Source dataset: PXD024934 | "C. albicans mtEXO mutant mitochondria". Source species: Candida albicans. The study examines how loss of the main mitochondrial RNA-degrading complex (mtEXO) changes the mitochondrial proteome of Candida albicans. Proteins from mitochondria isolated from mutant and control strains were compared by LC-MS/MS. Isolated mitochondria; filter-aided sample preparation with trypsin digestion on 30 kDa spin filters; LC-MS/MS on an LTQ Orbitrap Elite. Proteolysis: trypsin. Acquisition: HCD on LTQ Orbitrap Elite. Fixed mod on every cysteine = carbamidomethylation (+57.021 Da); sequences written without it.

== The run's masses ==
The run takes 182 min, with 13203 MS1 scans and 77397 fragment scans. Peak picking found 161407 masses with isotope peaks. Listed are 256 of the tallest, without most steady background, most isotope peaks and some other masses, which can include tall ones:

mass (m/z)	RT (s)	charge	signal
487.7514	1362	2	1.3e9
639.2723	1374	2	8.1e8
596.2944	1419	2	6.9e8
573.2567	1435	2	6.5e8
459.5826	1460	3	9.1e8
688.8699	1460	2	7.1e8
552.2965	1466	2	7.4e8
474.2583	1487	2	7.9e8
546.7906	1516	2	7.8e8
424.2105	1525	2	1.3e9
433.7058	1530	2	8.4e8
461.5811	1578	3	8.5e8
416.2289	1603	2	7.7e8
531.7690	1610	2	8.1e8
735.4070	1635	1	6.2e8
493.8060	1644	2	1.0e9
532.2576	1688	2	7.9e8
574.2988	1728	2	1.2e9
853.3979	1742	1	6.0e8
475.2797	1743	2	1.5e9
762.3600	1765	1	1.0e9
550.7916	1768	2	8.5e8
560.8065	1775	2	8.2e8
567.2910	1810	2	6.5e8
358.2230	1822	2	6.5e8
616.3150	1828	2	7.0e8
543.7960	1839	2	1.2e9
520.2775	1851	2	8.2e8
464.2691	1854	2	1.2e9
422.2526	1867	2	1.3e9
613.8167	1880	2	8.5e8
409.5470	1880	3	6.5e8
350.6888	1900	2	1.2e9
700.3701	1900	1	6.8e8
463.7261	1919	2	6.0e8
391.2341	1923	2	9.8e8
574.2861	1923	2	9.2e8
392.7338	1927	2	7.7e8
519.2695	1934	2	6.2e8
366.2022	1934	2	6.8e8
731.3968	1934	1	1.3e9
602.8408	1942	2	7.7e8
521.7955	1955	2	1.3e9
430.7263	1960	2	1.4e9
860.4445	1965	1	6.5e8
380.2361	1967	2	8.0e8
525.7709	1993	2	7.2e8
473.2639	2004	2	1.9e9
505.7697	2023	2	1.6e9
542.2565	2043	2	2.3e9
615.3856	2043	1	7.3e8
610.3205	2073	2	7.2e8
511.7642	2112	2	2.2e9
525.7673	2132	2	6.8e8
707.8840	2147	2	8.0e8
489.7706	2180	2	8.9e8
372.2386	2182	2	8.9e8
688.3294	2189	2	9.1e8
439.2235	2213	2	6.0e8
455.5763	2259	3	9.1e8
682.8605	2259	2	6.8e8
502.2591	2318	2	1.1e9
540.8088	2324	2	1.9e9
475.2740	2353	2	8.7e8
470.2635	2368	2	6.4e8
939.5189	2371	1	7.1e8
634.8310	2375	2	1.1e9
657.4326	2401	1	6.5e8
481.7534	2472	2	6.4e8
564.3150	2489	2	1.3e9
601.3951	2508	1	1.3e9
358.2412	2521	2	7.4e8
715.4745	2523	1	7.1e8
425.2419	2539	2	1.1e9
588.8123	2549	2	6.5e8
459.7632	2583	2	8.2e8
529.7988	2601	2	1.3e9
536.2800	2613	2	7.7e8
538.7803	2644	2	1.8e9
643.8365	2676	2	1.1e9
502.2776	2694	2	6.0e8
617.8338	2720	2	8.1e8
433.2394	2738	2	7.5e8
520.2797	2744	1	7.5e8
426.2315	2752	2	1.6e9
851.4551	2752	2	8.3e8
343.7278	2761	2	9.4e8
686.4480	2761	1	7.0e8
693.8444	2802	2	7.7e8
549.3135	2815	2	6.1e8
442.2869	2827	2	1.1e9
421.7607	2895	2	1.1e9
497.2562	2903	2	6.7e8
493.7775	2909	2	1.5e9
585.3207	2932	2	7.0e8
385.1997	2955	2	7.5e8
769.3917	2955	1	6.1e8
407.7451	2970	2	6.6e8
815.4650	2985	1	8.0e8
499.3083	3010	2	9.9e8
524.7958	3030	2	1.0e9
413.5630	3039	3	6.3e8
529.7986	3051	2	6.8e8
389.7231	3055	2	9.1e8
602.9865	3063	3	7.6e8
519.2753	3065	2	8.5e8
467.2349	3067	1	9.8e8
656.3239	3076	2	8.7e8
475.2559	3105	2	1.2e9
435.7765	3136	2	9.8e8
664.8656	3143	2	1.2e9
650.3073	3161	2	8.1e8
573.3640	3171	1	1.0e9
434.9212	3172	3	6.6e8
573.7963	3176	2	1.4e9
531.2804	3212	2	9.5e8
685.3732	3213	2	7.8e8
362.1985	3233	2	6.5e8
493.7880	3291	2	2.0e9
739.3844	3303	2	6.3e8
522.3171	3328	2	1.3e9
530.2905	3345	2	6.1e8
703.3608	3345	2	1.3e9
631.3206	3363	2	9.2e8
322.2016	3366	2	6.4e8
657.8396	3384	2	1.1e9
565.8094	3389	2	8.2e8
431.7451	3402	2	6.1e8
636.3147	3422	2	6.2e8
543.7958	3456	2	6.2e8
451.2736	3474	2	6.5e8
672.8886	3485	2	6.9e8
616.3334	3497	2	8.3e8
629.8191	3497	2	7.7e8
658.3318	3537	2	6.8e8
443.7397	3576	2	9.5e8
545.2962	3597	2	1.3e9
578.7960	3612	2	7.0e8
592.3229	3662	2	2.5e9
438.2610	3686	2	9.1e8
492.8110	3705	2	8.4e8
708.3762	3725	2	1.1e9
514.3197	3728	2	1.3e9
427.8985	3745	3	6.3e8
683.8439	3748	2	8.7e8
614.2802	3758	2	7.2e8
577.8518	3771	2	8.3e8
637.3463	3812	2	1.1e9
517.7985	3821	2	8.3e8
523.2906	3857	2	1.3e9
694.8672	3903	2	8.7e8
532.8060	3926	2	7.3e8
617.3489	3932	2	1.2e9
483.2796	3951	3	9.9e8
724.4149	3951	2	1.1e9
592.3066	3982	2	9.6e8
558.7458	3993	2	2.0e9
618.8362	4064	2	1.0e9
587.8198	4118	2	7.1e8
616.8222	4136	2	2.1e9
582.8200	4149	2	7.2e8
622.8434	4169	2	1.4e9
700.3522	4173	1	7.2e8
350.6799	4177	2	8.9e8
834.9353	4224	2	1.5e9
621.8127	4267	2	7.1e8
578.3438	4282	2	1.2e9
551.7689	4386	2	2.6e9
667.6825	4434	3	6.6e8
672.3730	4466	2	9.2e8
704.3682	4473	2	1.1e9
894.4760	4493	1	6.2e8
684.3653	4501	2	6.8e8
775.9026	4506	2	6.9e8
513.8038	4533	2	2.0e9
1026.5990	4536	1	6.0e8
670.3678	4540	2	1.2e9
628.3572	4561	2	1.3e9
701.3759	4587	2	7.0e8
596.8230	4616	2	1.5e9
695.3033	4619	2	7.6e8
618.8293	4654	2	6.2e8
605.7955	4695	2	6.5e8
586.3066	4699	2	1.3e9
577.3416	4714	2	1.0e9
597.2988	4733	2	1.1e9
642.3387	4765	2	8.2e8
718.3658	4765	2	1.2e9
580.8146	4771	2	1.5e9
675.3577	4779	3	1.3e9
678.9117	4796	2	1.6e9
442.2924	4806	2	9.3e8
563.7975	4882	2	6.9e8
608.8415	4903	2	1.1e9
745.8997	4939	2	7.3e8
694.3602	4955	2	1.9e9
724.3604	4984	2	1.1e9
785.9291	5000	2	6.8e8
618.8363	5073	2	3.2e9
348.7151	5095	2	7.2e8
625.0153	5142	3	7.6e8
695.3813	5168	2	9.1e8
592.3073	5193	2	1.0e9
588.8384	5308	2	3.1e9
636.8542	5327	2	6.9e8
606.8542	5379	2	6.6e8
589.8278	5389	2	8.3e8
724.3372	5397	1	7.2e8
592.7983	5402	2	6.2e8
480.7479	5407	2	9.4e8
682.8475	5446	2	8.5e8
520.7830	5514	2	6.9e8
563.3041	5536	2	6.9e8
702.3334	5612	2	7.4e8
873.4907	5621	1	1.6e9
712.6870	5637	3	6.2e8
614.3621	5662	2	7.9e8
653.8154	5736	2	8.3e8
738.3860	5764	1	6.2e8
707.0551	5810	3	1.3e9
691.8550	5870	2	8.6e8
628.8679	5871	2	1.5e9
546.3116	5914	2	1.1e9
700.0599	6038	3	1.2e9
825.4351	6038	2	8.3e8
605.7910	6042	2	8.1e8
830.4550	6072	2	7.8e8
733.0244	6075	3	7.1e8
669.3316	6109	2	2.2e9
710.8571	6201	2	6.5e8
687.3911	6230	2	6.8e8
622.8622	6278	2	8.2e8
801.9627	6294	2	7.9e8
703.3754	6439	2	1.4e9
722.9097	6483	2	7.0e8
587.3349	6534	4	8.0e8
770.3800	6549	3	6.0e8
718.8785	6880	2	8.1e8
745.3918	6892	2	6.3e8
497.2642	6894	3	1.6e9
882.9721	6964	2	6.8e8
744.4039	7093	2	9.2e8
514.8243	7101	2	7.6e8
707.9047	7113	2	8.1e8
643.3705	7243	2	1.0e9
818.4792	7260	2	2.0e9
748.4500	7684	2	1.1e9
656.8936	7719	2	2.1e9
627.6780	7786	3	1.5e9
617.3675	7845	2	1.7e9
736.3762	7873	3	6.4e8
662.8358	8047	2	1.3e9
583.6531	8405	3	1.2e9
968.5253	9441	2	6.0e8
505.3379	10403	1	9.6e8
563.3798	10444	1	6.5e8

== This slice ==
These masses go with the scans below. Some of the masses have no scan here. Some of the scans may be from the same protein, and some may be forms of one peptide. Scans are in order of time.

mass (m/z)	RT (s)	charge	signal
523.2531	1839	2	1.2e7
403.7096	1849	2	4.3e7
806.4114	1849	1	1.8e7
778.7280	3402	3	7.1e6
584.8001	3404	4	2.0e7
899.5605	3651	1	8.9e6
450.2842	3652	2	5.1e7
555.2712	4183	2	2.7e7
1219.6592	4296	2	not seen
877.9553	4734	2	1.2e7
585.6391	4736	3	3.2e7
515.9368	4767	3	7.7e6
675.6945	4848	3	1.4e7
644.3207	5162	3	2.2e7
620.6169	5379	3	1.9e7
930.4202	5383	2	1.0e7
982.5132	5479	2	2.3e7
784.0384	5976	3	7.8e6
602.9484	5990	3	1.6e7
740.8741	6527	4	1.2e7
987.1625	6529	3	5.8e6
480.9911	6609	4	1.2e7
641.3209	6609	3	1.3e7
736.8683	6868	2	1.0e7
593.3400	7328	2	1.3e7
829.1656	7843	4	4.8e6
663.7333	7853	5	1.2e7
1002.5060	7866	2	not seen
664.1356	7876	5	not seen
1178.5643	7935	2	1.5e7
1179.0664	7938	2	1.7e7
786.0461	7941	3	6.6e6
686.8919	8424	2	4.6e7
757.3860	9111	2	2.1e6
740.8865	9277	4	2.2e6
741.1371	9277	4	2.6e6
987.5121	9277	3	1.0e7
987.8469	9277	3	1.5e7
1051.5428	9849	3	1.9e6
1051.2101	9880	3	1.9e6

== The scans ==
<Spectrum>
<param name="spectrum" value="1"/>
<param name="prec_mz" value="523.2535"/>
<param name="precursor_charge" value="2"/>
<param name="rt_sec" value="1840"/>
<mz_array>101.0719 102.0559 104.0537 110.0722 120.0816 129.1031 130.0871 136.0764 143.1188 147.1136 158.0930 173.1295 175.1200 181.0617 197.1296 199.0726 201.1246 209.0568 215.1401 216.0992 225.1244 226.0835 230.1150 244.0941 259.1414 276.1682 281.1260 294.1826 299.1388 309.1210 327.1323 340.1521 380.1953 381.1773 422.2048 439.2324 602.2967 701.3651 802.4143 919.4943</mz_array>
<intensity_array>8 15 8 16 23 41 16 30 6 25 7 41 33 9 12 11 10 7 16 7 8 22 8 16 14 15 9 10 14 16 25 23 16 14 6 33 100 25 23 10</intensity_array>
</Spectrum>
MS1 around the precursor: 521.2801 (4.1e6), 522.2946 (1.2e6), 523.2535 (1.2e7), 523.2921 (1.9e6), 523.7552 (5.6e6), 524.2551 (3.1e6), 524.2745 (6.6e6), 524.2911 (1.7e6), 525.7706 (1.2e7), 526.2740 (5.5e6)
ID: ENTVYYTR, near certain
Fragment assignments:
a1: 102.0559
imm Y: 136.0764
y1-NH3: 158.0930
internal TV-CO: 173.1295
y1: 175.1200
internal TV: 201.1246
a2: 216.0992
b2-H2O: 226.0835
b2: 244.0941
y2-NH3: 259.1414
y2: 276.1682
b3-H2O: 327.1323
y3-NH3: 422.2048
y3: 439.2324
y4: 602.2967
y5: 701.3651
y6: 802.4143

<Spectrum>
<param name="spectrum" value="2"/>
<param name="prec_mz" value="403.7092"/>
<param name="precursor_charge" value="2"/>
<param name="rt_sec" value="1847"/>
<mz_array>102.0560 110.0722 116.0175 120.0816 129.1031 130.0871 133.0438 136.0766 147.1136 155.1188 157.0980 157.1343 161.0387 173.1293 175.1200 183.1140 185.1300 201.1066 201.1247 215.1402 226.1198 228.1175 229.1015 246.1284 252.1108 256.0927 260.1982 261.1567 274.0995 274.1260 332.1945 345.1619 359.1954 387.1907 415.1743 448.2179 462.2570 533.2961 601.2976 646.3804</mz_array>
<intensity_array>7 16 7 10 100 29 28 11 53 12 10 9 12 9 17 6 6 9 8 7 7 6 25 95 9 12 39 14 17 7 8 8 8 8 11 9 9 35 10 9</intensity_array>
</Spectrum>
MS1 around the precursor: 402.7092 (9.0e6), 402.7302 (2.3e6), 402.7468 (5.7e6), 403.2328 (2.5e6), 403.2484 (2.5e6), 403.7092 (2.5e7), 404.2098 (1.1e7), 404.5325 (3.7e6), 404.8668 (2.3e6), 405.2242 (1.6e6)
ID: CLASDIK, near certain
Fragment assignments:
y1-H2O: 129.1031
y1-NH3: 130.0871
a1: 133.0438
y1: 147.1136
internal LA-CO: 157.1343
internal LA: 185.1300
a2: 246.1284
y2: 260.1982
b2: 274.1260
b3: 345.1619
internal LASD: 387.1907
y4: 462.2570
y5: 533.2961
y6: 646.3804

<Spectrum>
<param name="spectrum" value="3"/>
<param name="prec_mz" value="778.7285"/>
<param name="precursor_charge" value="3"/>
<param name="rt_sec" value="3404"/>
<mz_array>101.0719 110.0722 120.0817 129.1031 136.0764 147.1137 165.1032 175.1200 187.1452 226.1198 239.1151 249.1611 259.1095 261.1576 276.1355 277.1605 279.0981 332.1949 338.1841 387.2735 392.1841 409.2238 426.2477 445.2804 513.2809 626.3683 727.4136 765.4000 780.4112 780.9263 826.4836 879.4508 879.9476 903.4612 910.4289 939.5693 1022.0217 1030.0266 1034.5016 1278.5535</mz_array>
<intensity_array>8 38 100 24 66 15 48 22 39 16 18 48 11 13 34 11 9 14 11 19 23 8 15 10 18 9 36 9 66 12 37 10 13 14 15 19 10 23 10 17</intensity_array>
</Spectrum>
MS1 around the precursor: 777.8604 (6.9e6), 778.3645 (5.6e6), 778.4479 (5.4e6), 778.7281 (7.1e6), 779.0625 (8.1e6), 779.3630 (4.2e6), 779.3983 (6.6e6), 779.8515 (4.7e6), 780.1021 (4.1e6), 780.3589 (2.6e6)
ID: FQSTINNHDNSHLVTISPGPR, near certain
Fragment assignments:
imm Q: 101.0719
imm H: 110.0722
imm F: 120.0817
y3²⁺: 165.1032
y1: 175.1200
b2-NH3: 259.1095
b2: 276.1355
internal SHL: 338.1841
y4-NH3: 409.2238
y4: 426.2477
y5: 513.2809
y6: 626.3683
y7: 727.4136
y14²⁺: 765.4000
y8: 826.4836
y16²⁺: 879.4508
y16²⁺ M+1: 879.9476
y9: 939.5693
y19²⁺: 1030.0266
Another precursor seems to contribute: IYDEMDNTQLANK/2 at m/z 777.86, with y1 147.1137, y2 261.1576, y3 332.1949, b3 392.1841, y4 445.2804, y8 903.4612, y9 1034.5016

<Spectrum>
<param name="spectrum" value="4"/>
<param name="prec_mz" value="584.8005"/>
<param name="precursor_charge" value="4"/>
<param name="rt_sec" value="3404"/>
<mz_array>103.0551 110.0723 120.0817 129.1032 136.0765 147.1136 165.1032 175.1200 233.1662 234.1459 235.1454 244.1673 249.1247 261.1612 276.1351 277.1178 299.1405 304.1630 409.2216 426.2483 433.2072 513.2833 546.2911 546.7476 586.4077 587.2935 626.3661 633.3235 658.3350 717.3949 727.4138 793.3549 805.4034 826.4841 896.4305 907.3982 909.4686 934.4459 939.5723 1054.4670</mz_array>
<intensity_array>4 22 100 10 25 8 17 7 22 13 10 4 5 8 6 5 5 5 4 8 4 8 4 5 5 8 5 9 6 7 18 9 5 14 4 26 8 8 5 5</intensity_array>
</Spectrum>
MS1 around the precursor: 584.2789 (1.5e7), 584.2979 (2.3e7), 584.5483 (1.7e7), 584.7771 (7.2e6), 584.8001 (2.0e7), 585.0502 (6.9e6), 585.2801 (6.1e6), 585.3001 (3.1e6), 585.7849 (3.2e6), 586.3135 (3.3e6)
ID: FQSTINNHDNSHLVTISPGPR via the M+2 peak, very likely
Fragment assignments:
imm H: 110.0723
imm F: 120.0817
y3²⁺: 165.1032
y1: 175.1200
b2: 276.1351
y4-NH3: 409.2216
y4: 426.2483
y5: 513.2833
y6: 626.3661
y7: 727.4138
y8: 826.4841
y9: 939.5723

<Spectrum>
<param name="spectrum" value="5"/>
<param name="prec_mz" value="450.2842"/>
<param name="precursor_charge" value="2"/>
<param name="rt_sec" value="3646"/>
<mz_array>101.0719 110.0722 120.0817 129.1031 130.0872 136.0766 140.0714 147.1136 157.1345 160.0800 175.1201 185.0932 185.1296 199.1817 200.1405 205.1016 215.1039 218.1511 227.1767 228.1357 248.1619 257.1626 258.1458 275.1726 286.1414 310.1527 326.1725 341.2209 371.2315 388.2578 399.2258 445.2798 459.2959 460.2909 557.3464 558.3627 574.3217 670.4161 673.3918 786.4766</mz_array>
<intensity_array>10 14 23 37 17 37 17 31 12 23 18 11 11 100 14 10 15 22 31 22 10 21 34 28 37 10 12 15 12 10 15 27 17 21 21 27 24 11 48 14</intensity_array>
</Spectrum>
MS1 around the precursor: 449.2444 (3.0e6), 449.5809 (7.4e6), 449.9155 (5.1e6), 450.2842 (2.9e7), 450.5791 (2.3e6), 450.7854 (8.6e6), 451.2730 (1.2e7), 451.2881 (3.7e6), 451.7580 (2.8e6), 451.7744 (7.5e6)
ID: LLVDAIQK, near certain
Fragment assignments:
imm Q: 101.0719
y1-H2O: 129.1031
y1-NH3: 130.0872
y1: 147.1136
internal AI-CO: 157.1345
internal AI: 185.1296
a2: 199.1817
internal VD: 215.1039
b2: 227.1767
y2-H2O: 257.1626
y2-NH3: 258.1458
y2: 275.1726
internal VDA: 286.1414
y3-NH3: 371.2315
y3: 388.2578
internal LVDA: 399.2258
y4: 459.2959
y5: 574.3217
y6: 673.3918
y7: 786.4766

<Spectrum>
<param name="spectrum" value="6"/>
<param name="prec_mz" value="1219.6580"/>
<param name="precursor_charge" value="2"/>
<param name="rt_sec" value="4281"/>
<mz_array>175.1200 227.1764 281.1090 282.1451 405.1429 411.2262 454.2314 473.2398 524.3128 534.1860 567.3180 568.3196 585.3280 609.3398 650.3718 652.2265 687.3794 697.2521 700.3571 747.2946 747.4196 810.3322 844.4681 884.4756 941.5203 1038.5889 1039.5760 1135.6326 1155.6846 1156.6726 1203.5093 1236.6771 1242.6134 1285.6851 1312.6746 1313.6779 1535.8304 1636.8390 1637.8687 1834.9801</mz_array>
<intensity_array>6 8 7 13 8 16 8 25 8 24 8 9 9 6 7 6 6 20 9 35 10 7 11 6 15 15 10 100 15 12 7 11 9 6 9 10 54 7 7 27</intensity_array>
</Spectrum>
ID: not identified

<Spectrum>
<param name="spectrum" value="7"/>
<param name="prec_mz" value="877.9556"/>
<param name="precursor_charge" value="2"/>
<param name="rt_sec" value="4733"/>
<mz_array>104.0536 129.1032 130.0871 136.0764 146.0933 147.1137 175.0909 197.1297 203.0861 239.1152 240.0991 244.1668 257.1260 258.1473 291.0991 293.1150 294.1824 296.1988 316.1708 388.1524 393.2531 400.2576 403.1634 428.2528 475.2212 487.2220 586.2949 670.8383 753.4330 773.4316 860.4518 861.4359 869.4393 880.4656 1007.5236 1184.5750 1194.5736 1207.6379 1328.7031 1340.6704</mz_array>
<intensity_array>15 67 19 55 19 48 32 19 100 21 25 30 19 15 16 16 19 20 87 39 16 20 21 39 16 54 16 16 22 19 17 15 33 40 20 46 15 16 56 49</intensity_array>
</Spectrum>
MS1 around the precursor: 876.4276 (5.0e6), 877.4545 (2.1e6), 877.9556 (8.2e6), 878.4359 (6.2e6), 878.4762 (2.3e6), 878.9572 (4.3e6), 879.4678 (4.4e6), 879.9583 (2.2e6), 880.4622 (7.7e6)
ID: MALVGVGCVDHQELVK, very likely
Fragment assignments:
imm M: 104.0536
y1-H2O: 129.1032
y1-NH3: 130.0871
y1: 147.1137
a2: 175.0909
b2: 203.0861
b3: 316.1708
y12²⁺: 670.8383
y6: 753.4330
parent-NH3²⁺: 869.4393
y10: 1184.5750
y12: 1340.6704

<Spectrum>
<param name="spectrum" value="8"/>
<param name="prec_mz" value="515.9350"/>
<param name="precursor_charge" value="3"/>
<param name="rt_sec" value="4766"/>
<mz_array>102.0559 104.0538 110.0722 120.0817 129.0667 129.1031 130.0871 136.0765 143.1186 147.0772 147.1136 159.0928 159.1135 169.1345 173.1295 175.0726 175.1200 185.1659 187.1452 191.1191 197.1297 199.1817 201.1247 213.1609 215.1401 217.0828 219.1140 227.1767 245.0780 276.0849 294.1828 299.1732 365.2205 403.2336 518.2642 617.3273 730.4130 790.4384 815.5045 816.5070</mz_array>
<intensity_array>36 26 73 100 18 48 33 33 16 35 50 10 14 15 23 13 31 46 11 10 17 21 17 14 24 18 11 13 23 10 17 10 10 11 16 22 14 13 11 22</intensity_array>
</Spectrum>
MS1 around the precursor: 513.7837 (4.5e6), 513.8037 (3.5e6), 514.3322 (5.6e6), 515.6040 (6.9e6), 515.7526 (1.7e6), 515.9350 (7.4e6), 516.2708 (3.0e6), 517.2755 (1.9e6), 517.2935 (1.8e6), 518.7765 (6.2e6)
ID: SSGTAHFLEHLAFK via the M+1 peak, toss-up
Fragment assignments:
imm E: 102.0559
imm H: 110.0722
imm F: 120.0817
y1-H2O: 129.1031
y1-NH3: 130.0871
a2: 147.0772
y1: 147.1136
b2: 175.0726
y2: 294.1828
y3: 365.2205

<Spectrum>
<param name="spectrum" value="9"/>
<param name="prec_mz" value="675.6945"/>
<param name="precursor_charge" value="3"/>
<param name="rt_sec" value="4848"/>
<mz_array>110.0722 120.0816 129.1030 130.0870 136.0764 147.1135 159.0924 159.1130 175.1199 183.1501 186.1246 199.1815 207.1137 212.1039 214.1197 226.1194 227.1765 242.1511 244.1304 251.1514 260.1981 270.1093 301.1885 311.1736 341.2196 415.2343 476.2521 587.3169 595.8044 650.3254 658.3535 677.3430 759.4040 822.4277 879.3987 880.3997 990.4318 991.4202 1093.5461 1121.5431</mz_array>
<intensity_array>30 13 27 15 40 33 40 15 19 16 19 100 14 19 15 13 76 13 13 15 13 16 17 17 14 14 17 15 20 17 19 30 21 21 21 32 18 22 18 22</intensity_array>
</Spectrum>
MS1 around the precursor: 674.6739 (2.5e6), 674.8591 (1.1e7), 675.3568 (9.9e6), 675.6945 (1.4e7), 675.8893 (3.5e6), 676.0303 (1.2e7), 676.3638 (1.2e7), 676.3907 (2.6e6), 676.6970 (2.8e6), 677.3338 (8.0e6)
ID: SVGIGSNSPSPLAVTAATGGPGK, very likely
Fragment assignments:
y1-H2O: 129.1030
y1-NH3: 130.0870
y1: 147.1135
a2: 159.1130
y2-H2O: 186.1246
b3-H2O: 226.1194
b3: 244.1304
y3: 301.1885
y5: 415.2343
y7: 587.3169
y8: 658.3535
y9: 759.4040

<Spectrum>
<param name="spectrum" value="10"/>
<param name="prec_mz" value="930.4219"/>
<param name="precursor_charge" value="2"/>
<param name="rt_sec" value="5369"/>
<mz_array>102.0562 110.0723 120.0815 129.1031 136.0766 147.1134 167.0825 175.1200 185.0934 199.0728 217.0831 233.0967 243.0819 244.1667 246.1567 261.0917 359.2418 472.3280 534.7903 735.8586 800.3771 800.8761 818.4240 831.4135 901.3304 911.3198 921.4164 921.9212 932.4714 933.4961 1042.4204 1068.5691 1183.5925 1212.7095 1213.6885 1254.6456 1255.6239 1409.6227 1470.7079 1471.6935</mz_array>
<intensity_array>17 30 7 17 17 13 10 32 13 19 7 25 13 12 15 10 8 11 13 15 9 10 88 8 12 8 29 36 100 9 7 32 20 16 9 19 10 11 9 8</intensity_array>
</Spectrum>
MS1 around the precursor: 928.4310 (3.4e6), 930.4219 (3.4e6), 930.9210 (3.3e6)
ID: EMESEADHIGCELLAR, near certain
Fragment assignments:
a1: 102.0562
imm H: 110.0723
y1: 175.1200
internal ES-H2O: 199.0728
internal ES: 217.0831
a2: 233.0967
b2-H2O: 243.0819
y2: 246.1567
b2: 261.0917
y3: 359.2418
y4: 472.3280
y9²⁺: 534.7903
y13²⁺: 735.8586
y14²⁺: 800.3771
y14²⁺ M+1: 800.8761
y7: 818.4240
b8-H2O: 911.3198
parent-H2O²⁺: 921.4164
parent-H2O²⁺ M+1: 921.9212
b9: 1042.4204
y9: 1068.5691
y10: 1183.5925
y13: 1470.7079

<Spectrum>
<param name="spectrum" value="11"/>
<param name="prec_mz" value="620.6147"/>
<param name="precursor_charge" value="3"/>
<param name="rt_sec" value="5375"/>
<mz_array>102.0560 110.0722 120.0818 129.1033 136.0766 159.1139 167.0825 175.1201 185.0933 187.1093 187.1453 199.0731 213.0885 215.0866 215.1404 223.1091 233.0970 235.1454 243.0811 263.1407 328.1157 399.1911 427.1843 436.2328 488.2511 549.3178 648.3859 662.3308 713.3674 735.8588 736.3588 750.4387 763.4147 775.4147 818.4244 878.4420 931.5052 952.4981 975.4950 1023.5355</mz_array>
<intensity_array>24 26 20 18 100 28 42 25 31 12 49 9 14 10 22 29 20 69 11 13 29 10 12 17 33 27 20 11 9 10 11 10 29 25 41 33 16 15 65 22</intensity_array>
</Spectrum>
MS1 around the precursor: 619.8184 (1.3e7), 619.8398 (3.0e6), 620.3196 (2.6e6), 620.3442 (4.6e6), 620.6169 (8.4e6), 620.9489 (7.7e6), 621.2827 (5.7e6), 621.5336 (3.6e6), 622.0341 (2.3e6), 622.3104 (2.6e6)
Same neutral mass as scan 10, in a different charge state and at about the same time. The peaks in common include scan 10's y1, y7 and y13²⁺.
ID: EMESEADHIGCELLAR, very likely
Fragment assignments:
a1: 102.0560
imm H: 110.0722
y1: 175.1201
a2: 233.0970
b2-H2O: 243.0811
y13²⁺: 735.8588
y13²⁺ M+1: 736.3588
y7: 818.4244
y8: 931.5052
Another precursor seems to contribute: YVPDDVLFNR/2 at m/z 619.32, with b2 263.1407, y3 436.2328, y4 549.3178, y5 648.3859, y6 763.4147, y7 878.4420, y8 975.4950

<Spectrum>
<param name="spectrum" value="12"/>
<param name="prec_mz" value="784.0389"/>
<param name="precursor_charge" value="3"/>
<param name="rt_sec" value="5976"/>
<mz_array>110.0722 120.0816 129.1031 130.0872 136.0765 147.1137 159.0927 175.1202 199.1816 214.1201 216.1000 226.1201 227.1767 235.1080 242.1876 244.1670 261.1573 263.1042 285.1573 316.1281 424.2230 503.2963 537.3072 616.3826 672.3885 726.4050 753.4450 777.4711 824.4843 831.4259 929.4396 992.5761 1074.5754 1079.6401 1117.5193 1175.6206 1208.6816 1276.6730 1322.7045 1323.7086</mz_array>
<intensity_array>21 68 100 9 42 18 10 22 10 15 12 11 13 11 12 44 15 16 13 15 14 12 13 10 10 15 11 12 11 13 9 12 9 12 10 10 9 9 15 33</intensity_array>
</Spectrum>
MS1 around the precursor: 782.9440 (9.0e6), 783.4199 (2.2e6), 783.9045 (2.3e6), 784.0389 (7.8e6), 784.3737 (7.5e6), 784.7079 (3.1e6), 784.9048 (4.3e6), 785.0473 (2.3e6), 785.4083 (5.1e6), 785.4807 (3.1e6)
ID: FDNTTSSSSFTTSYAHLLTNR, very likely
Fragment assignments:
imm H: 110.0722
imm F: 120.0816
imm Y: 136.0765
y1: 175.1202
a2: 235.1080
b2: 263.1042
y4: 503.2963
y5: 616.3826
y6: 753.4450
y7: 824.4843
y9: 1074.5754
y10: 1175.6206
y11: 1276.6730

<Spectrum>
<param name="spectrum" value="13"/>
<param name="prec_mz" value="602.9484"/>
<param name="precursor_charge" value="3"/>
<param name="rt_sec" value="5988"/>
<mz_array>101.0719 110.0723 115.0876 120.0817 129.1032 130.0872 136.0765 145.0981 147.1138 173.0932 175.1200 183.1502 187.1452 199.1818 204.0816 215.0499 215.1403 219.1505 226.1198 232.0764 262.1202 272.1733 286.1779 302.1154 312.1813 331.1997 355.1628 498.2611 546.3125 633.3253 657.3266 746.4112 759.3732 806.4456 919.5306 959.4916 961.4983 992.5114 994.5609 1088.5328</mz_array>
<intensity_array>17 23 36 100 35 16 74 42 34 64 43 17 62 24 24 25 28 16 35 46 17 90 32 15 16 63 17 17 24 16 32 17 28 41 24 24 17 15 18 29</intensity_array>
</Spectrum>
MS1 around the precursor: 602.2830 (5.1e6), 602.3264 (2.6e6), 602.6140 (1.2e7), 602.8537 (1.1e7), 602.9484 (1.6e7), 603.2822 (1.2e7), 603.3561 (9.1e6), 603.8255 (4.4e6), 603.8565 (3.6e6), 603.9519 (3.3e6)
ID: ACFNPQESINFWHR via the M+1 peak, near certain
Fragment assignments:
imm Q: 101.0719
imm H: 110.0723
imm F: 120.0817
y1: 175.1200
a2: 204.0816
b2: 232.0764
y2: 312.1813
internal PQE: 355.1628
y3: 498.2611
y10²⁺: 657.3266
y5: 759.3732
y7: 959.4916
y8: 1088.5328

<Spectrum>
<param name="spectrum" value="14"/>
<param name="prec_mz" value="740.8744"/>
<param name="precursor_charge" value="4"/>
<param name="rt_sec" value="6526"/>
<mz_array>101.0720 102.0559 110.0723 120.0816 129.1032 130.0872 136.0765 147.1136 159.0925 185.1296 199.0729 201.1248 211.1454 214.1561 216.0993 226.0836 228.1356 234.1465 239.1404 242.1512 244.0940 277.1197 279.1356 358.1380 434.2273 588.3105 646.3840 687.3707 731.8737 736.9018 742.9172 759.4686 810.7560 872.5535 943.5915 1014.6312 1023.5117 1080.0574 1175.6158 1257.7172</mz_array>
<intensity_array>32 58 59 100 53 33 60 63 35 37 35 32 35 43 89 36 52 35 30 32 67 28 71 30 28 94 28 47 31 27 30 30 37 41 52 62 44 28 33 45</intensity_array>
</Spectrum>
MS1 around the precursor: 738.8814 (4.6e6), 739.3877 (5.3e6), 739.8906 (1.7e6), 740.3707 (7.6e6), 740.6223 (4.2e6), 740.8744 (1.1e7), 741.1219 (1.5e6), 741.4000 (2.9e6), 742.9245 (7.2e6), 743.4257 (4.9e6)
ID: NEDGLATVLSHELSHQLAQHSSEQLSK via the M+2 peak, toss-up
Fragment assignments:
imm Q: 101.0720
imm E: 102.0559
imm H: 110.0723
y1-H2O: 129.1032
y1-NH3: 130.0872
y1: 147.1136
a2: 216.0993
b2-H2O: 226.0836
y2: 234.1465
internal GLA: 242.1512
b2: 244.0940
y22³⁺: 810.7560
y18²⁺: 1023.5117
y19²⁺: 1080.0574

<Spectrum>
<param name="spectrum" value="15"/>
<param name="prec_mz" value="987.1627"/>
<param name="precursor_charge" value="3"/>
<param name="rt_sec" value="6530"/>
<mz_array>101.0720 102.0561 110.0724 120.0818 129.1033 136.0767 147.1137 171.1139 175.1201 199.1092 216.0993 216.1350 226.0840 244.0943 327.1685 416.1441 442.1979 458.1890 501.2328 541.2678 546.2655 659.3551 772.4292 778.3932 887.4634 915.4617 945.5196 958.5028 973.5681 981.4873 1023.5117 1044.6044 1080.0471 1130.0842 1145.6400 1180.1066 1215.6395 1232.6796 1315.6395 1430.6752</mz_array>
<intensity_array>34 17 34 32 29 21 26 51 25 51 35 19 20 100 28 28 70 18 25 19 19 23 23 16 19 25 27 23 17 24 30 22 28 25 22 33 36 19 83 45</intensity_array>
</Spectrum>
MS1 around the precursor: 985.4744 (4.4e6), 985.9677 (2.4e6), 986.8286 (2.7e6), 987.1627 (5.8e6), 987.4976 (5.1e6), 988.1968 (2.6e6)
ID: NEDGLATVLSHELSHQLAQHSSEQLSK via the M+1 peak, very likely
Fragment assignments:
imm Q: 101.0720
imm E: 102.0561
imm H: 110.0724
y1-H2O: 129.1033
y1: 147.1137
a2: 216.0993
y2-H2O: 216.1350
b2-H2O: 226.0840
b2: 244.0943
b4: 416.1441
y7: 778.3932
y8: 915.4617
b18²⁺: 958.5028
y18²⁺: 1023.5117
y19²⁺: 1080.0471
y21²⁺: 1180.1066
y22²⁺: 1215.6395

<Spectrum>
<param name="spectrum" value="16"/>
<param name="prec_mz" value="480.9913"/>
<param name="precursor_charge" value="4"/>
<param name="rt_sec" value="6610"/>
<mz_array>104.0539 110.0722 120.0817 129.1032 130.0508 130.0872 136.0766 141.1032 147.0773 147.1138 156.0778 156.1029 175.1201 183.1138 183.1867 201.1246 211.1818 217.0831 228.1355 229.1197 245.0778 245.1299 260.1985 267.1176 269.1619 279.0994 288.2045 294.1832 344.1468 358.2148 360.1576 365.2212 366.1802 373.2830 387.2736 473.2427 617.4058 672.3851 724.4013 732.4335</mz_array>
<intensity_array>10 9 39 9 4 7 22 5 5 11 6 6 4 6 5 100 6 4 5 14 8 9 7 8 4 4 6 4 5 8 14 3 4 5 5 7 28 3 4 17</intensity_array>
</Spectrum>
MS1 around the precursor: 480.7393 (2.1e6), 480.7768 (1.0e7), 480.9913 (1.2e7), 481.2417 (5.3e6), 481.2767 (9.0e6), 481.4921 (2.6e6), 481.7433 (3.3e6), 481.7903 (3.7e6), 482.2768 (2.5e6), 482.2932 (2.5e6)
ID: MYDEVVFDHLHAVAFK, very likely
Fragment assignments:
imm M: 104.0539
imm H: 110.0722
imm F: 120.0817
y1-H2O: 129.1032
y1-NH3: 130.0872
imm Y: 136.0766
y1: 147.1138
y3²⁺: 183.1138
a2: 267.1176
y2: 294.1832
internal DEV: 344.1468
y3: 365.2212
internal DHL: 366.1802
y6: 672.3851

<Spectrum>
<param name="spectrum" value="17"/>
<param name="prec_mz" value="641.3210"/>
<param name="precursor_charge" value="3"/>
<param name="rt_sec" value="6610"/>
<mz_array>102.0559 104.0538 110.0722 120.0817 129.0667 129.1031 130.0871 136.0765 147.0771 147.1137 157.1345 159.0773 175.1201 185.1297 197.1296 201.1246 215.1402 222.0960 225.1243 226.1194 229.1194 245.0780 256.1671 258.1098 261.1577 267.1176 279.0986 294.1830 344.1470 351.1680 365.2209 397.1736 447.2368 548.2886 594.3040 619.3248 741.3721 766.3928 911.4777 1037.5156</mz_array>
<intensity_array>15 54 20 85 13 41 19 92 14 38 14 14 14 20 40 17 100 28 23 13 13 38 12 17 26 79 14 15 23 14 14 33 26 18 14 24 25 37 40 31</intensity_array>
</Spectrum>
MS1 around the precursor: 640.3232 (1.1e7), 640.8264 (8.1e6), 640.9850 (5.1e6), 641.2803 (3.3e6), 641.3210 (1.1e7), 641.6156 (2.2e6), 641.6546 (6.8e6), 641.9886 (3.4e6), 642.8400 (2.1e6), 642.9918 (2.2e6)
ID: MYDEVVFDHLHAVAFK via the M+1 peak, long shot
Fragment assignments:
imm E: 102.0559
imm M: 104.0538
imm H: 110.0722
imm F: 120.0817
y1-H2O: 129.1031
y1-NH3: 130.0871
imm Y: 136.0765
y1: 147.1137
a2: 267.1176
y2: 294.1830
internal DEV: 344.1470
y3: 365.2209

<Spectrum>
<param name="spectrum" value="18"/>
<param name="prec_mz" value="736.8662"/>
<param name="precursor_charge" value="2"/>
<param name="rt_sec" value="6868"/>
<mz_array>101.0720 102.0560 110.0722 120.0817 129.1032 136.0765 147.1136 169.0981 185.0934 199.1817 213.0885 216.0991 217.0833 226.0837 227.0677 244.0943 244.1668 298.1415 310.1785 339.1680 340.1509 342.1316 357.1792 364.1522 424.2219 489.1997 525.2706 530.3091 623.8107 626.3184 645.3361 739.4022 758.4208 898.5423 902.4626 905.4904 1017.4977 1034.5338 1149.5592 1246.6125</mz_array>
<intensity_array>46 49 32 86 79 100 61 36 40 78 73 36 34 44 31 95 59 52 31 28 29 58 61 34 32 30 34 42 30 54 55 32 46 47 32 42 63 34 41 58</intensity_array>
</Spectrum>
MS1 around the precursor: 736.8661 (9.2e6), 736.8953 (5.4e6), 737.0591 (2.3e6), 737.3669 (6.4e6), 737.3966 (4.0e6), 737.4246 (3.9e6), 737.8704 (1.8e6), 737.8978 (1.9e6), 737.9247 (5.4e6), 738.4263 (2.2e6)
ID: QDLVDYITTNYK, very likely
Fragment assignments:
a1: 101.0720
y1-H2O: 129.1032
imm Y: 136.0765
y1: 147.1136
a2: 216.0991
b2-H2O: 226.0837
b2-NH3: 227.0677
b2: 244.0943
y2: 310.1785
b3-H2O: 339.1680
b3-NH3: 340.1509
b3: 357.1792
y3: 424.2219
y4: 525.2706
y5: 626.3184
y6: 739.4022
y7: 902.4626
y8: 1017.4977

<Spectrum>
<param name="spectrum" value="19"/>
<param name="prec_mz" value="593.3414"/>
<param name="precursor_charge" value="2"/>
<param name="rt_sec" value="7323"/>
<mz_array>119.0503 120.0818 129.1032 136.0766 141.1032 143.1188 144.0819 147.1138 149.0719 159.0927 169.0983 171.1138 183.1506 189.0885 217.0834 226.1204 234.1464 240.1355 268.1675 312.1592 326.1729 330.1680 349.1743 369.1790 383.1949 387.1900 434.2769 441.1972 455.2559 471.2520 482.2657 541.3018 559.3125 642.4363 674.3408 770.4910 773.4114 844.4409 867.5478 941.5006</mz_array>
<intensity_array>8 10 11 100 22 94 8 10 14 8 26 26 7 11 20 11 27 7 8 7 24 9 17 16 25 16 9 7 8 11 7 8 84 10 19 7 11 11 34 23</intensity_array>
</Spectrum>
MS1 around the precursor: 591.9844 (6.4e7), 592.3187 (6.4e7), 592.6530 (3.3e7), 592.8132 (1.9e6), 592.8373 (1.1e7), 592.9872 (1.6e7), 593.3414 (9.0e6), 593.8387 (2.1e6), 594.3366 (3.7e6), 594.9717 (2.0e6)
ID: WMPQLLQIR via the M+1 peak, toss-up
Fragment assignments:
imm W: 159.0927
a3: 387.1900
y7²⁺: 434.2769
y5: 642.4363
y6: 770.4910
y7: 867.5478

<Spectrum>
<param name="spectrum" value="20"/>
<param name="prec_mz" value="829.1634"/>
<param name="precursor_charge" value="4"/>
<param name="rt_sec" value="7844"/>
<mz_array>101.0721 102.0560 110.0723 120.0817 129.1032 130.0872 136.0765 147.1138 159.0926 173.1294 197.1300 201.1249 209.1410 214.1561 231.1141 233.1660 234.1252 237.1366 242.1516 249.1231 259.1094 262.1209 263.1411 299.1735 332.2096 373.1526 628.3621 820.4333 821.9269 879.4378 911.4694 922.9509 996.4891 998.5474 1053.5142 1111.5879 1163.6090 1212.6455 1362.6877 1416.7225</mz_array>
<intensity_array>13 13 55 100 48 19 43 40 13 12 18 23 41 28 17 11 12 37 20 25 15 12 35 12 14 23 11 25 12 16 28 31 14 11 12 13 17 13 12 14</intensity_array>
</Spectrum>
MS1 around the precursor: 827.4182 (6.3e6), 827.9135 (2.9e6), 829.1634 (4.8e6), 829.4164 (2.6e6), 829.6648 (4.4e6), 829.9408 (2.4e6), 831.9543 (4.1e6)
ID: HVILQESDEVDKMYDEVVFDHLHAVAFK, toss-up
Fragment assignments:
imm Q: 101.0721
imm E: 102.0560
imm H: 110.0723
imm F: 120.0817
y1-H2O: 129.1032
y1-NH3: 130.0872
imm Y: 136.0765
y1: 147.1138
a2: 209.1410
b2: 237.1366
internal AVA: 242.1516
b3-H2O: 332.2096

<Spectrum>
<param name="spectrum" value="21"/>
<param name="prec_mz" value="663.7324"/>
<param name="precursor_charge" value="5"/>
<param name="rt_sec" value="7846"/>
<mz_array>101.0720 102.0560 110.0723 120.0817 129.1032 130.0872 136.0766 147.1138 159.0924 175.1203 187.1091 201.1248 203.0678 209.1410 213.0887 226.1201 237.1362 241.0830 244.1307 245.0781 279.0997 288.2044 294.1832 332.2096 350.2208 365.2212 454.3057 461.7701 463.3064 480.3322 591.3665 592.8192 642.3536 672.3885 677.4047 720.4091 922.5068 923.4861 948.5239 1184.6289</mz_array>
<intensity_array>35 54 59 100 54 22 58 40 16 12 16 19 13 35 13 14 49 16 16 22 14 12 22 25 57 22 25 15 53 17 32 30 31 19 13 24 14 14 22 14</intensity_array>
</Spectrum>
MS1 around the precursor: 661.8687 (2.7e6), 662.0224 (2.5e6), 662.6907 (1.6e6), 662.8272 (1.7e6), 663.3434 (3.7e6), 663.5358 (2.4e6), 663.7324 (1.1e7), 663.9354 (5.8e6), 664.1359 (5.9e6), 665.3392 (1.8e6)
ID: HVILQESDEVDKMYDEVVFDHLHAVAFK via the M+1 peak, very likely
Fragment assignments:
imm Q: 101.0720
imm E: 102.0560
imm H: 110.0723
imm F: 120.0817
y1-H2O: 129.1032
y1-NH3: 130.0872
imm Y: 136.0766
y1: 147.1138
internal SD: 203.0678
a2: 209.1410
b2: 237.1362
internal DK: 244.1307
internal DE: 245.0781
internal YD: 279.0997
y2: 294.1832
b3-H2O: 332.2096
b3: 350.2208
y3: 365.2212
internal VILQ: 454.3057
y8²⁺: 461.7701
b4: 463.3064
b5: 591.3665
y10²⁺: 592.8192
y11²⁺: 642.3536
y6: 672.3885
b6: 720.4091
y10: 1184.6289

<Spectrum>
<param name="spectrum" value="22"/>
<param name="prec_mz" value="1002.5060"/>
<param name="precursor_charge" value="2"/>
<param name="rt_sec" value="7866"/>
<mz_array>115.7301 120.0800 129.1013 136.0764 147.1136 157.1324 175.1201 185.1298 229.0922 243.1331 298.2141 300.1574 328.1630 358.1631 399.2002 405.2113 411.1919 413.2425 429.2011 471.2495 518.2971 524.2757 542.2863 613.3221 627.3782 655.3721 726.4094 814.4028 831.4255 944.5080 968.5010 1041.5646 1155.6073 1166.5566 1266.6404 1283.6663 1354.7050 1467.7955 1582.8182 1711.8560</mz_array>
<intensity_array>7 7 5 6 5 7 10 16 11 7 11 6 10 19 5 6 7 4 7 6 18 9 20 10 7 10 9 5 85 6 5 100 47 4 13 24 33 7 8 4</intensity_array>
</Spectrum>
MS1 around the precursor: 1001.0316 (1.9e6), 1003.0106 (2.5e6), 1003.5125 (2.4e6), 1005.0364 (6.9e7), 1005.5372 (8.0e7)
ID: NNVAVDIINFGEEGVNTAK, toss-up; alternatively ELDIDISWEVKTQANDK, long shot
Different peptides fit this precursor.
Fragment assignments under the best match:
imm F: 120.0800
y1-H2O: 129.1013
y1: 147.1136
b2: 229.0922
b3: 328.1630
b4: 399.2002

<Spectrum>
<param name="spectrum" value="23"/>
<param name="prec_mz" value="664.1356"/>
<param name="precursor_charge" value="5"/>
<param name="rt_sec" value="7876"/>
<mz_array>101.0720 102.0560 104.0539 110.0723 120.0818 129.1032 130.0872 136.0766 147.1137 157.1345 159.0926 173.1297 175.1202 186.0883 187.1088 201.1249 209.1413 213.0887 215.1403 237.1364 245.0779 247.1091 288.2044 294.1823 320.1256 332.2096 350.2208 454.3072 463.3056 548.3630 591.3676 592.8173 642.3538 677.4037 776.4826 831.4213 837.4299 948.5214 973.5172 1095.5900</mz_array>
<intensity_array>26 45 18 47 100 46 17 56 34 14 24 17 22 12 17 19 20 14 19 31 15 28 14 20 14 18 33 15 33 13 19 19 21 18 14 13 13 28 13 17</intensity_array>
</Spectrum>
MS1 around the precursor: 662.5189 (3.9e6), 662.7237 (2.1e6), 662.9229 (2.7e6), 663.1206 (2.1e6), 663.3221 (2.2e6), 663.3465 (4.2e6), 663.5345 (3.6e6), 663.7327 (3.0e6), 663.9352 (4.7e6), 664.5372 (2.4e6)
ID: HVILQESDEVDKMYDEVVFDHLHAVAFK via the M+3 peak, very likely
Fragment assignments:
imm Q: 101.0720
imm E: 102.0560
imm M: 104.0539
imm H: 110.0723
imm F: 120.0818
y1-H2O: 129.1032
y1-NH3: 130.0872
imm Y: 136.0766
y1: 147.1137
a2: 209.1413
b2: 237.1364
internal DE: 245.0779
y2: 294.1823
b3-H2O: 332.2096
b3: 350.2208
internal VILQ: 454.3072
b4: 463.3056
b5: 591.3676
y10²⁺: 592.8173
y11²⁺: 642.3538

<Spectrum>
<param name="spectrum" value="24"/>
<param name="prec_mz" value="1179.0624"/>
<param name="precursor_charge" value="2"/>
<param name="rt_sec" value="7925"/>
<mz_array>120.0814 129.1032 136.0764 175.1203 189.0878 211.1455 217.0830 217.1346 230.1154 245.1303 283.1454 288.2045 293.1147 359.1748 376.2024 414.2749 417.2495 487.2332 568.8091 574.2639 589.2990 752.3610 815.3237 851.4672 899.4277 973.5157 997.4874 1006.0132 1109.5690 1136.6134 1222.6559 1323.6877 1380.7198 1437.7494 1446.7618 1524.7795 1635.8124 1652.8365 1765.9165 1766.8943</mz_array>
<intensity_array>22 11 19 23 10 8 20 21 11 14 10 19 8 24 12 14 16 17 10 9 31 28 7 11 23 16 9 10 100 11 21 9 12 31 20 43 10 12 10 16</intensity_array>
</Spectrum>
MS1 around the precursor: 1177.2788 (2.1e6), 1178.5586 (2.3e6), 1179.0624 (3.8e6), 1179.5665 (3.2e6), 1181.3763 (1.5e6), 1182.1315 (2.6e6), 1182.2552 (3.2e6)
ID: SEEPFNQSGGTLPLFYGDEIR via the M+1 peak, near certain
Fragment assignments:
imm F: 120.0814
imm Y: 136.0764
y1: 175.1203
a2: 189.0878
internal LP: 211.1455
b2: 217.0830
internal PF-CO: 217.1346
internal PF: 245.1303
y2: 288.2045
internal PFN: 359.1748
y3: 417.2495
internal PFNQ: 487.2332
internal PFNQS: 574.2639
y5: 589.2990
y6: 752.3610
b7-NH3: 815.3237
y7: 899.4277
y18-NH3²⁺: 997.4874
y18²⁺: 1006.0132
y9: 1109.5690
y10: 1222.6559
y11: 1323.6877
y12: 1380.7198
y13: 1437.7494
y14: 1524.7795
y15-NH3: 1635.8124
y15: 1652.8365
y16: 1766.8943

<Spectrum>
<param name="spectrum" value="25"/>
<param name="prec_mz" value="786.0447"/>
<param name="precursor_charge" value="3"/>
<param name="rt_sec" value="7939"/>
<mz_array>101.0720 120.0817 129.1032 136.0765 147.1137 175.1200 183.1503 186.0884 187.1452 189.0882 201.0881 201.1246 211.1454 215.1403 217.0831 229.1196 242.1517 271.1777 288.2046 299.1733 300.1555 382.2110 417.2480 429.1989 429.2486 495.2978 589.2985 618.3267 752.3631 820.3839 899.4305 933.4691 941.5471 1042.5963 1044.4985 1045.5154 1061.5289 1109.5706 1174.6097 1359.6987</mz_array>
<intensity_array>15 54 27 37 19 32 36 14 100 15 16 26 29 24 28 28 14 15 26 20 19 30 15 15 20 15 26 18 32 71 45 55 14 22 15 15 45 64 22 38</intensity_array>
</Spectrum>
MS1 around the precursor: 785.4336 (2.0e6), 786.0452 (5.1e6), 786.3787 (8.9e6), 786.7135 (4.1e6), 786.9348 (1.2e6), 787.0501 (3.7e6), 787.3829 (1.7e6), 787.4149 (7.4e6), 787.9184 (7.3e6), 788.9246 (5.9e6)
ID: SEEPFNQSGGTLPLFYGDEIR, very likely
Fragment assignments:
imm Q: 101.0720
imm F: 120.0817
imm Y: 136.0765
y1: 175.1200
a2: 189.0882
b2: 217.0831
y2-NH3: 271.1777
y2: 288.2046
y3: 417.2480
y5: 589.2985
y6: 752.3631
y7: 899.4305
y19-H2O²⁺: 1061.5289
y9: 1109.5706

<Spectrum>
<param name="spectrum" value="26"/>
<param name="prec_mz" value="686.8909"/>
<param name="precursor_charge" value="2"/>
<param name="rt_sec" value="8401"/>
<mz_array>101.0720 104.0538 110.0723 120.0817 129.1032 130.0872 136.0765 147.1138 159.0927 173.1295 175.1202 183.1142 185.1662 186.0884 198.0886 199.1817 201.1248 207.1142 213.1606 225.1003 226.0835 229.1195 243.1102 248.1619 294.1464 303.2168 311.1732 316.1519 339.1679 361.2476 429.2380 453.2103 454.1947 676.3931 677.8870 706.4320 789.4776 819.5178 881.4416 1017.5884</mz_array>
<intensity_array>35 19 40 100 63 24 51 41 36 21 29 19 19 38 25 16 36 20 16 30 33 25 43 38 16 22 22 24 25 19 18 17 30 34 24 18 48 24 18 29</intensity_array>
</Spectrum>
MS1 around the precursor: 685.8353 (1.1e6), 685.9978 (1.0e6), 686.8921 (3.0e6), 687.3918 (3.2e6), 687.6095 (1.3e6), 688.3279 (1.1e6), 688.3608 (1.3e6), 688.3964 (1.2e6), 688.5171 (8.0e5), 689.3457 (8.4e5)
ID: QNIDILSDLLTK, near certain
Fragment assignments:
a1: 101.0720
y1-H2O: 129.1032
y1-NH3: 130.0872
y1: 147.1138
internal LS-CO: 173.1295
internal LS-H2O: 183.1142
internal LS: 201.1248
b2-H2O: 225.1003
b2-NH3: 226.0835
internal ID: 229.1195
b2: 243.1102
y2: 248.1619
internal LSD: 316.1519
b3-NH3: 339.1679
y3: 361.2476
internal DILS: 429.2380
b4-H2O: 453.2103
b4-NH3: 454.1947
y6: 676.3931
parent-H2O²⁺: 677.8870
y7: 789.4776
b8-H2O: 881.4416
y9: 1017.5884

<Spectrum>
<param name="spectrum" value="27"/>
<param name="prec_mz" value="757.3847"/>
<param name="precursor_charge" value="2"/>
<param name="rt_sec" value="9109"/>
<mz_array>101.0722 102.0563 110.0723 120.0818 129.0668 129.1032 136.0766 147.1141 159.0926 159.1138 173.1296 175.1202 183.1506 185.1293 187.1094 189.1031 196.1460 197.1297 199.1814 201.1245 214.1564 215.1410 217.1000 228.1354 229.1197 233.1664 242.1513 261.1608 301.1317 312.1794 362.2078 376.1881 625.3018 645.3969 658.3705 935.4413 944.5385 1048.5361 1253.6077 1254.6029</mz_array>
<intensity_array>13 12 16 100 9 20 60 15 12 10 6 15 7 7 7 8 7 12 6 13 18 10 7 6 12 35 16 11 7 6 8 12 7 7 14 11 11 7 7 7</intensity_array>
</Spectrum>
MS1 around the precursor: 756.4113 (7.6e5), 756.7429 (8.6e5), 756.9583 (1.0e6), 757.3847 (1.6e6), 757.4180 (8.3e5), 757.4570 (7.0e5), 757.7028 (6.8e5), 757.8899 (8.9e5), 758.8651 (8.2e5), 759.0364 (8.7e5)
ID: FLDLDTAIEYWK, very likely
Fragment assignments:
imm E: 102.0563
imm F: 120.0818
y1-H2O: 129.1032
imm Y: 136.0766
y1: 147.1141
imm W: 159.0926
internal AI: 185.1293
internal LD-CO: 201.1245
internal LD: 229.1197
a2: 233.1664
b2: 261.1608
b3: 376.1881
y4: 625.3018
y10: 1253.6077
y10 M+1: 1254.6029

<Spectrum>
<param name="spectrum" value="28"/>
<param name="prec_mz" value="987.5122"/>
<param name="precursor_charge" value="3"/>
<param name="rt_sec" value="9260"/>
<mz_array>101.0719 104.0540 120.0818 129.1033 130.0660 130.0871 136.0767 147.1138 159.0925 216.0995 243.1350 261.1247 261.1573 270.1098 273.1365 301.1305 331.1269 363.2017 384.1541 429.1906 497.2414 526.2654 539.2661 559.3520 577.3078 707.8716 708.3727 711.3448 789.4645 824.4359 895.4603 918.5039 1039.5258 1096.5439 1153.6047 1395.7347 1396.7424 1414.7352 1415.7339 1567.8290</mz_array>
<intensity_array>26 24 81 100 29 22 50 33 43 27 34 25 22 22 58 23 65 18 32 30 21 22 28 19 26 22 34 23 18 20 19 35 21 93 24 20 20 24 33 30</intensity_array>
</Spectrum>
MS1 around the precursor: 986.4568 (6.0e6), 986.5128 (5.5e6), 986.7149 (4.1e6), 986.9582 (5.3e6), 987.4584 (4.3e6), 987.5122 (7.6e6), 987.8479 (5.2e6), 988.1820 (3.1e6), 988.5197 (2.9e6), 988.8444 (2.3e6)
ID: GTQTRPQAALELEIENIGSQINAYTSR, very likely
Fragment assignments:
imm Q: 101.0719
imm Y: 136.0767
b3-NH3: 270.1098
y3: 363.2017
y4: 526.2654
b11²⁺: 577.3078
y6: 711.3448
y7: 824.4359
y16-H2O²⁺: 895.4603
y9: 1039.5258
y10: 1096.5439
b11: 1153.6047
b13: 1395.7347
b13 M+1: 1396.7424

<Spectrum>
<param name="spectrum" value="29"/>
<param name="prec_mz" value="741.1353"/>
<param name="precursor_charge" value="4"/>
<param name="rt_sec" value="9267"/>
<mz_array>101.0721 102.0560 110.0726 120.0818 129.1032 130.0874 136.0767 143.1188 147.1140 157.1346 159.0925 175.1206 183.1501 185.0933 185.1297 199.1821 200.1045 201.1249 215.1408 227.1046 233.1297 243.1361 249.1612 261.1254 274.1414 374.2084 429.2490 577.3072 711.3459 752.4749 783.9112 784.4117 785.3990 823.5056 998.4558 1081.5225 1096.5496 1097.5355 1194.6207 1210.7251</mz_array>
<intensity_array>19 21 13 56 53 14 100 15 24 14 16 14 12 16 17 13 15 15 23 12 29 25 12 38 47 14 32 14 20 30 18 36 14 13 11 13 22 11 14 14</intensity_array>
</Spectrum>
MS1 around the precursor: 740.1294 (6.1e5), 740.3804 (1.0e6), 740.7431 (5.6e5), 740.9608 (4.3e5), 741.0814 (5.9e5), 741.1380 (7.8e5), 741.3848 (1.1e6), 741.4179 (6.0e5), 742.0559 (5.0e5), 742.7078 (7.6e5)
ID: GTQTRPQAALELEIENIGSQINAYTSR via the M+1 peak, long shot
Fragment assignments:
imm Q: 101.0721
imm E: 102.0560
imm Y: 136.0767
y1: 175.1206
b11²⁺: 577.3072
y6: 711.3459
y10: 1096.5496

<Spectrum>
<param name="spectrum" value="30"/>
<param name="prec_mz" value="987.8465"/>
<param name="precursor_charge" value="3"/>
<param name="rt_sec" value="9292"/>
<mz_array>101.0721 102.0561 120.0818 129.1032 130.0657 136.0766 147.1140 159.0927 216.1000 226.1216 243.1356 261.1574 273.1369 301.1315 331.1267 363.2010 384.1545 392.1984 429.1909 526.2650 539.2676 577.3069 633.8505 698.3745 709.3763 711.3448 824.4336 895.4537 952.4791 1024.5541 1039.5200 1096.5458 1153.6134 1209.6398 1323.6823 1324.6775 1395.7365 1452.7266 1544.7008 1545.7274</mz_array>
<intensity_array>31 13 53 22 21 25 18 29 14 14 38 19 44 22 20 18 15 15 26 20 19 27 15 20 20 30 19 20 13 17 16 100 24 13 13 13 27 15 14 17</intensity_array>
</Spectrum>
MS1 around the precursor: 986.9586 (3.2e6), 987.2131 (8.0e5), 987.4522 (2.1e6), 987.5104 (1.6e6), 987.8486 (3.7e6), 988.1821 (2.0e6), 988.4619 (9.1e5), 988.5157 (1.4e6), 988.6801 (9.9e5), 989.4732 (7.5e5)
ID: GTQTRPQAALELEIENIGSQINAYTSR via the M+1 peak, near certain
Fragment assignments:
imm Q: 101.0721
imm E: 102.0561
imm Y: 136.0766
internal SQ: 216.1000
internal PQ: 226.1216
internal LE: 243.1356
y3: 363.2010
y4: 526.2650
b11²⁺: 577.3069
b12²⁺: 633.8505
b13²⁺: 698.3745
y6: 711.3448
y7: 824.4336
y16-H2O²⁺: 895.4537
y8: 952.4791
b10: 1024.5541
y9: 1039.5200
y10: 1096.5458
b11: 1153.6134
y11: 1209.6398
y12: 1323.6823
y12 M+1: 1324.6775
b13: 1395.7365
y13: 1452.7266

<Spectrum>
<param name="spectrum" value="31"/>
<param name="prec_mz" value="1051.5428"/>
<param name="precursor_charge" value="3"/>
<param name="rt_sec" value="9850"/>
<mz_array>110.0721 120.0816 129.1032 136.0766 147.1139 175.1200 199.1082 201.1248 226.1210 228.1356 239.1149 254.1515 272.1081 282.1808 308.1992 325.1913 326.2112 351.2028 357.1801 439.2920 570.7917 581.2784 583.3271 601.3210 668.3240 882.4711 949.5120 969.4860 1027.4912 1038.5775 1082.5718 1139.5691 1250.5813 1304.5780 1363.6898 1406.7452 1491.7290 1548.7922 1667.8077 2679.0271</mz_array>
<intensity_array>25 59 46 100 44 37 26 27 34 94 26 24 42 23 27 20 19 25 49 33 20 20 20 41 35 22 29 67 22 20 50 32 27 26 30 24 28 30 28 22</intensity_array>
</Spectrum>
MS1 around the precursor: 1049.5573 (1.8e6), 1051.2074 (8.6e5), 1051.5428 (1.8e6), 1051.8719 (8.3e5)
ID: INSNPENTVGLLAYGGSGPQVLSTLTTDFGK via the M+2 peak, very likely
Fragment assignments:
imm F: 120.0816
y1-H2O: 129.1032
imm Y: 136.0766
y1: 147.1139
internal TV: 201.1248
b2: 228.1356
y3: 351.2028
y6: 668.3240
y8: 882.4711
y9: 969.4860
y10: 1082.5718
b11: 1139.5691
y13: 1406.7452

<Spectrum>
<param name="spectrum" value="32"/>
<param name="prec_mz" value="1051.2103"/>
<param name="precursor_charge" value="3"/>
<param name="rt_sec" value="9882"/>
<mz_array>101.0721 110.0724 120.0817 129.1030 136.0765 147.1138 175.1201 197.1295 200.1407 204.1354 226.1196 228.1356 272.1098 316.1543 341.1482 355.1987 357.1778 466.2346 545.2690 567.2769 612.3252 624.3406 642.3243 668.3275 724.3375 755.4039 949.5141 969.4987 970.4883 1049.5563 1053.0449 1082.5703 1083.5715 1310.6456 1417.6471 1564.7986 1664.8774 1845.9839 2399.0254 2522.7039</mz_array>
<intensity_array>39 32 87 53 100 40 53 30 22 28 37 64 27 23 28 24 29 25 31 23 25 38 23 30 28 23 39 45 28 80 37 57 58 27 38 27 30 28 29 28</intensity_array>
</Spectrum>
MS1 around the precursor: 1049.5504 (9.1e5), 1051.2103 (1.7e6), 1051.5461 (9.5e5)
ID: INSNPENTVGLLAYGGSGPQVLSTLTTDFGK via the M+1 peak, very likely
Fragment assignments:
imm Q: 101.0721
imm F: 120.0817
y1-H2O: 129.1030
imm Y: 136.0765
y1: 147.1138
a2: 200.1407
y2: 204.1354
b2: 228.1356
internal NPE: 341.1482
y4: 466.2346
y5: 567.2769
y6: 668.3275
y9: 969.4987
y10: 1082.5703
y10 M+1: 1083.5715
y17: 1664.8774

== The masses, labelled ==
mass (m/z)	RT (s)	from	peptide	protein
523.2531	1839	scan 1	ENTVYYTR	MAS1
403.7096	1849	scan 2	CLASDIK	MAS1
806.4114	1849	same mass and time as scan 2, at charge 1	CLASDIK	MAS1
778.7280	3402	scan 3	FQSTINNHDNSHLVTISPGPR	RPN10
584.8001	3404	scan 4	FQSTINNHDNSHLVTISPGPR via the M+2 peak	RPN10
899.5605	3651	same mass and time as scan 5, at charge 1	LLVDAIQK	MAS1
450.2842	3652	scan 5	LLVDAIQK	MAS1
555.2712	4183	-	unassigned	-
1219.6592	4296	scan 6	unassigned	-
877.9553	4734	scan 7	MALVGVGCVDHQELVK	MAS1
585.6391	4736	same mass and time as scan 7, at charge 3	MALVGVGCVDHQELVK	MAS1
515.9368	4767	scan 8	SSGTAHFLEHLAFK via the M+1 peak (only a guess)	MAS1, if the peptide is right
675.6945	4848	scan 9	SVGIGSNSPSPLAVTAATGGPGK	MAS1
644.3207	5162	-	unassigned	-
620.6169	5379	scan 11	EMESEADHIGCELLAR	OMA1
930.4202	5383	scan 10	EMESEADHIGCELLAR	OMA1
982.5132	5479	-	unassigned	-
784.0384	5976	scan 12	FDNTTSSSSFTTSYAHLLTNR	OMA1
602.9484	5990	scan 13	ACFNPQESINFWHR via the M+1 peak	OMA1
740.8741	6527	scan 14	NEDGLATVLSHELSHQLAQHSSEQLSK via the M+2 peak (uncertain)	OMA1, if the peptide is right
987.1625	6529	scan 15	NEDGLATVLSHELSHQLAQHSSEQLSK via the M+1 peak	OMA1
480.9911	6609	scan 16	MYDEVVFDHLHAVAFK	MAS1
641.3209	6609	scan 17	MYDEVVFDHLHAVAFK via the M+1 peak (only a guess)	MAS1, if the peptide is right
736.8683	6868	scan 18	QDLVDYITTNYK	MAS1
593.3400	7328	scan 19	WMPQLLQIR via the M+1 peak (uncertain)	OMA1, if the peptide is right
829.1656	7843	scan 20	HVILQESDEVDKMYDEVVFDHLHAVAFK (uncertain)	MAS1, if the peptide is right
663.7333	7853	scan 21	HVILQESDEVDKMYDEVVFDHLHAVAFK via the M+1 peak	MAS1
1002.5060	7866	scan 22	NNVAVDIINFGEEGVNTAK (uncertain)	RPN10, if the peptide is right
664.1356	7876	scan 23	HVILQESDEVDKMYDEVVFDHLHAVAFK via the M+3 peak	MAS1
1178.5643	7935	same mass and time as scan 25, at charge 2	SEEPFNQSGGTLPLFYGDEIR	MAS1
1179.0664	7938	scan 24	SEEPFNQSGGTLPLFYGDEIR via the M+1 peak	MAS1
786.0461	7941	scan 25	SEEPFNQSGGTLPLFYGDEIR	MAS1
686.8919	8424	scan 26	QNIDILSDLLTK	MAS1
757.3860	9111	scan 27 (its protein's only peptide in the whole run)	FLDLDTAIEYWK	DCN1 (rests on one peptide)
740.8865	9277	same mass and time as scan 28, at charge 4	GTQTRPQAALELEIENIGSQINAYTSR	MAS1
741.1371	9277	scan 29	GTQTRPQAALELEIENIGSQINAYTSR via the M+1 peak (only a guess)	MAS1, if the peptide is right
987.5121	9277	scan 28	GTQTRPQAALELEIENIGSQINAYTSR	MAS1
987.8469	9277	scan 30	GTQTRPQAALELEIENIGSQINAYTSR via the M+1 peak	MAS1
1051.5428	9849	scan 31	INSNPENTVGLLAYGGSGPQVLSTLTTDFGK via the M+2 peak	RPN10
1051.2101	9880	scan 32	INSNPENTVGLLAYGGSGPQVLSTLTTDFGK via the M+1 peak	RPN10

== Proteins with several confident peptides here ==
- Scans 1, 2, 5, 7, 9, 16, 18, 21, 23, 24, 25, 26, 28 and 30: 11 peptides of mitochondrial processing peptidase (MAS1, A0A1D8PCY8). These scans cover residues 83-136, 149-176, 197-208, 212-227, 239-259, 300-322 and 356-363 of its 467 residues. Scans 8, 17, 20 and 29 may belong here too.
- Scans 3, 4, 31 and 32: 2 peptides of Proteasome regulatory particle base subunit (RPN10, Q59X29). These scans cover residues 41-71 and 157-177 of its 279 residues. Scan 22 may belong here too.
- Scans 10, 11, 12, 13 and 15: 4 peptides of Mitochondrial metalloendopeptidase OMA1 (OMA1, Q5A663). These scans cover residues 22-42, 175-201 and 237-266 of its 336 residues. Scans 14 and 19 may belong here too.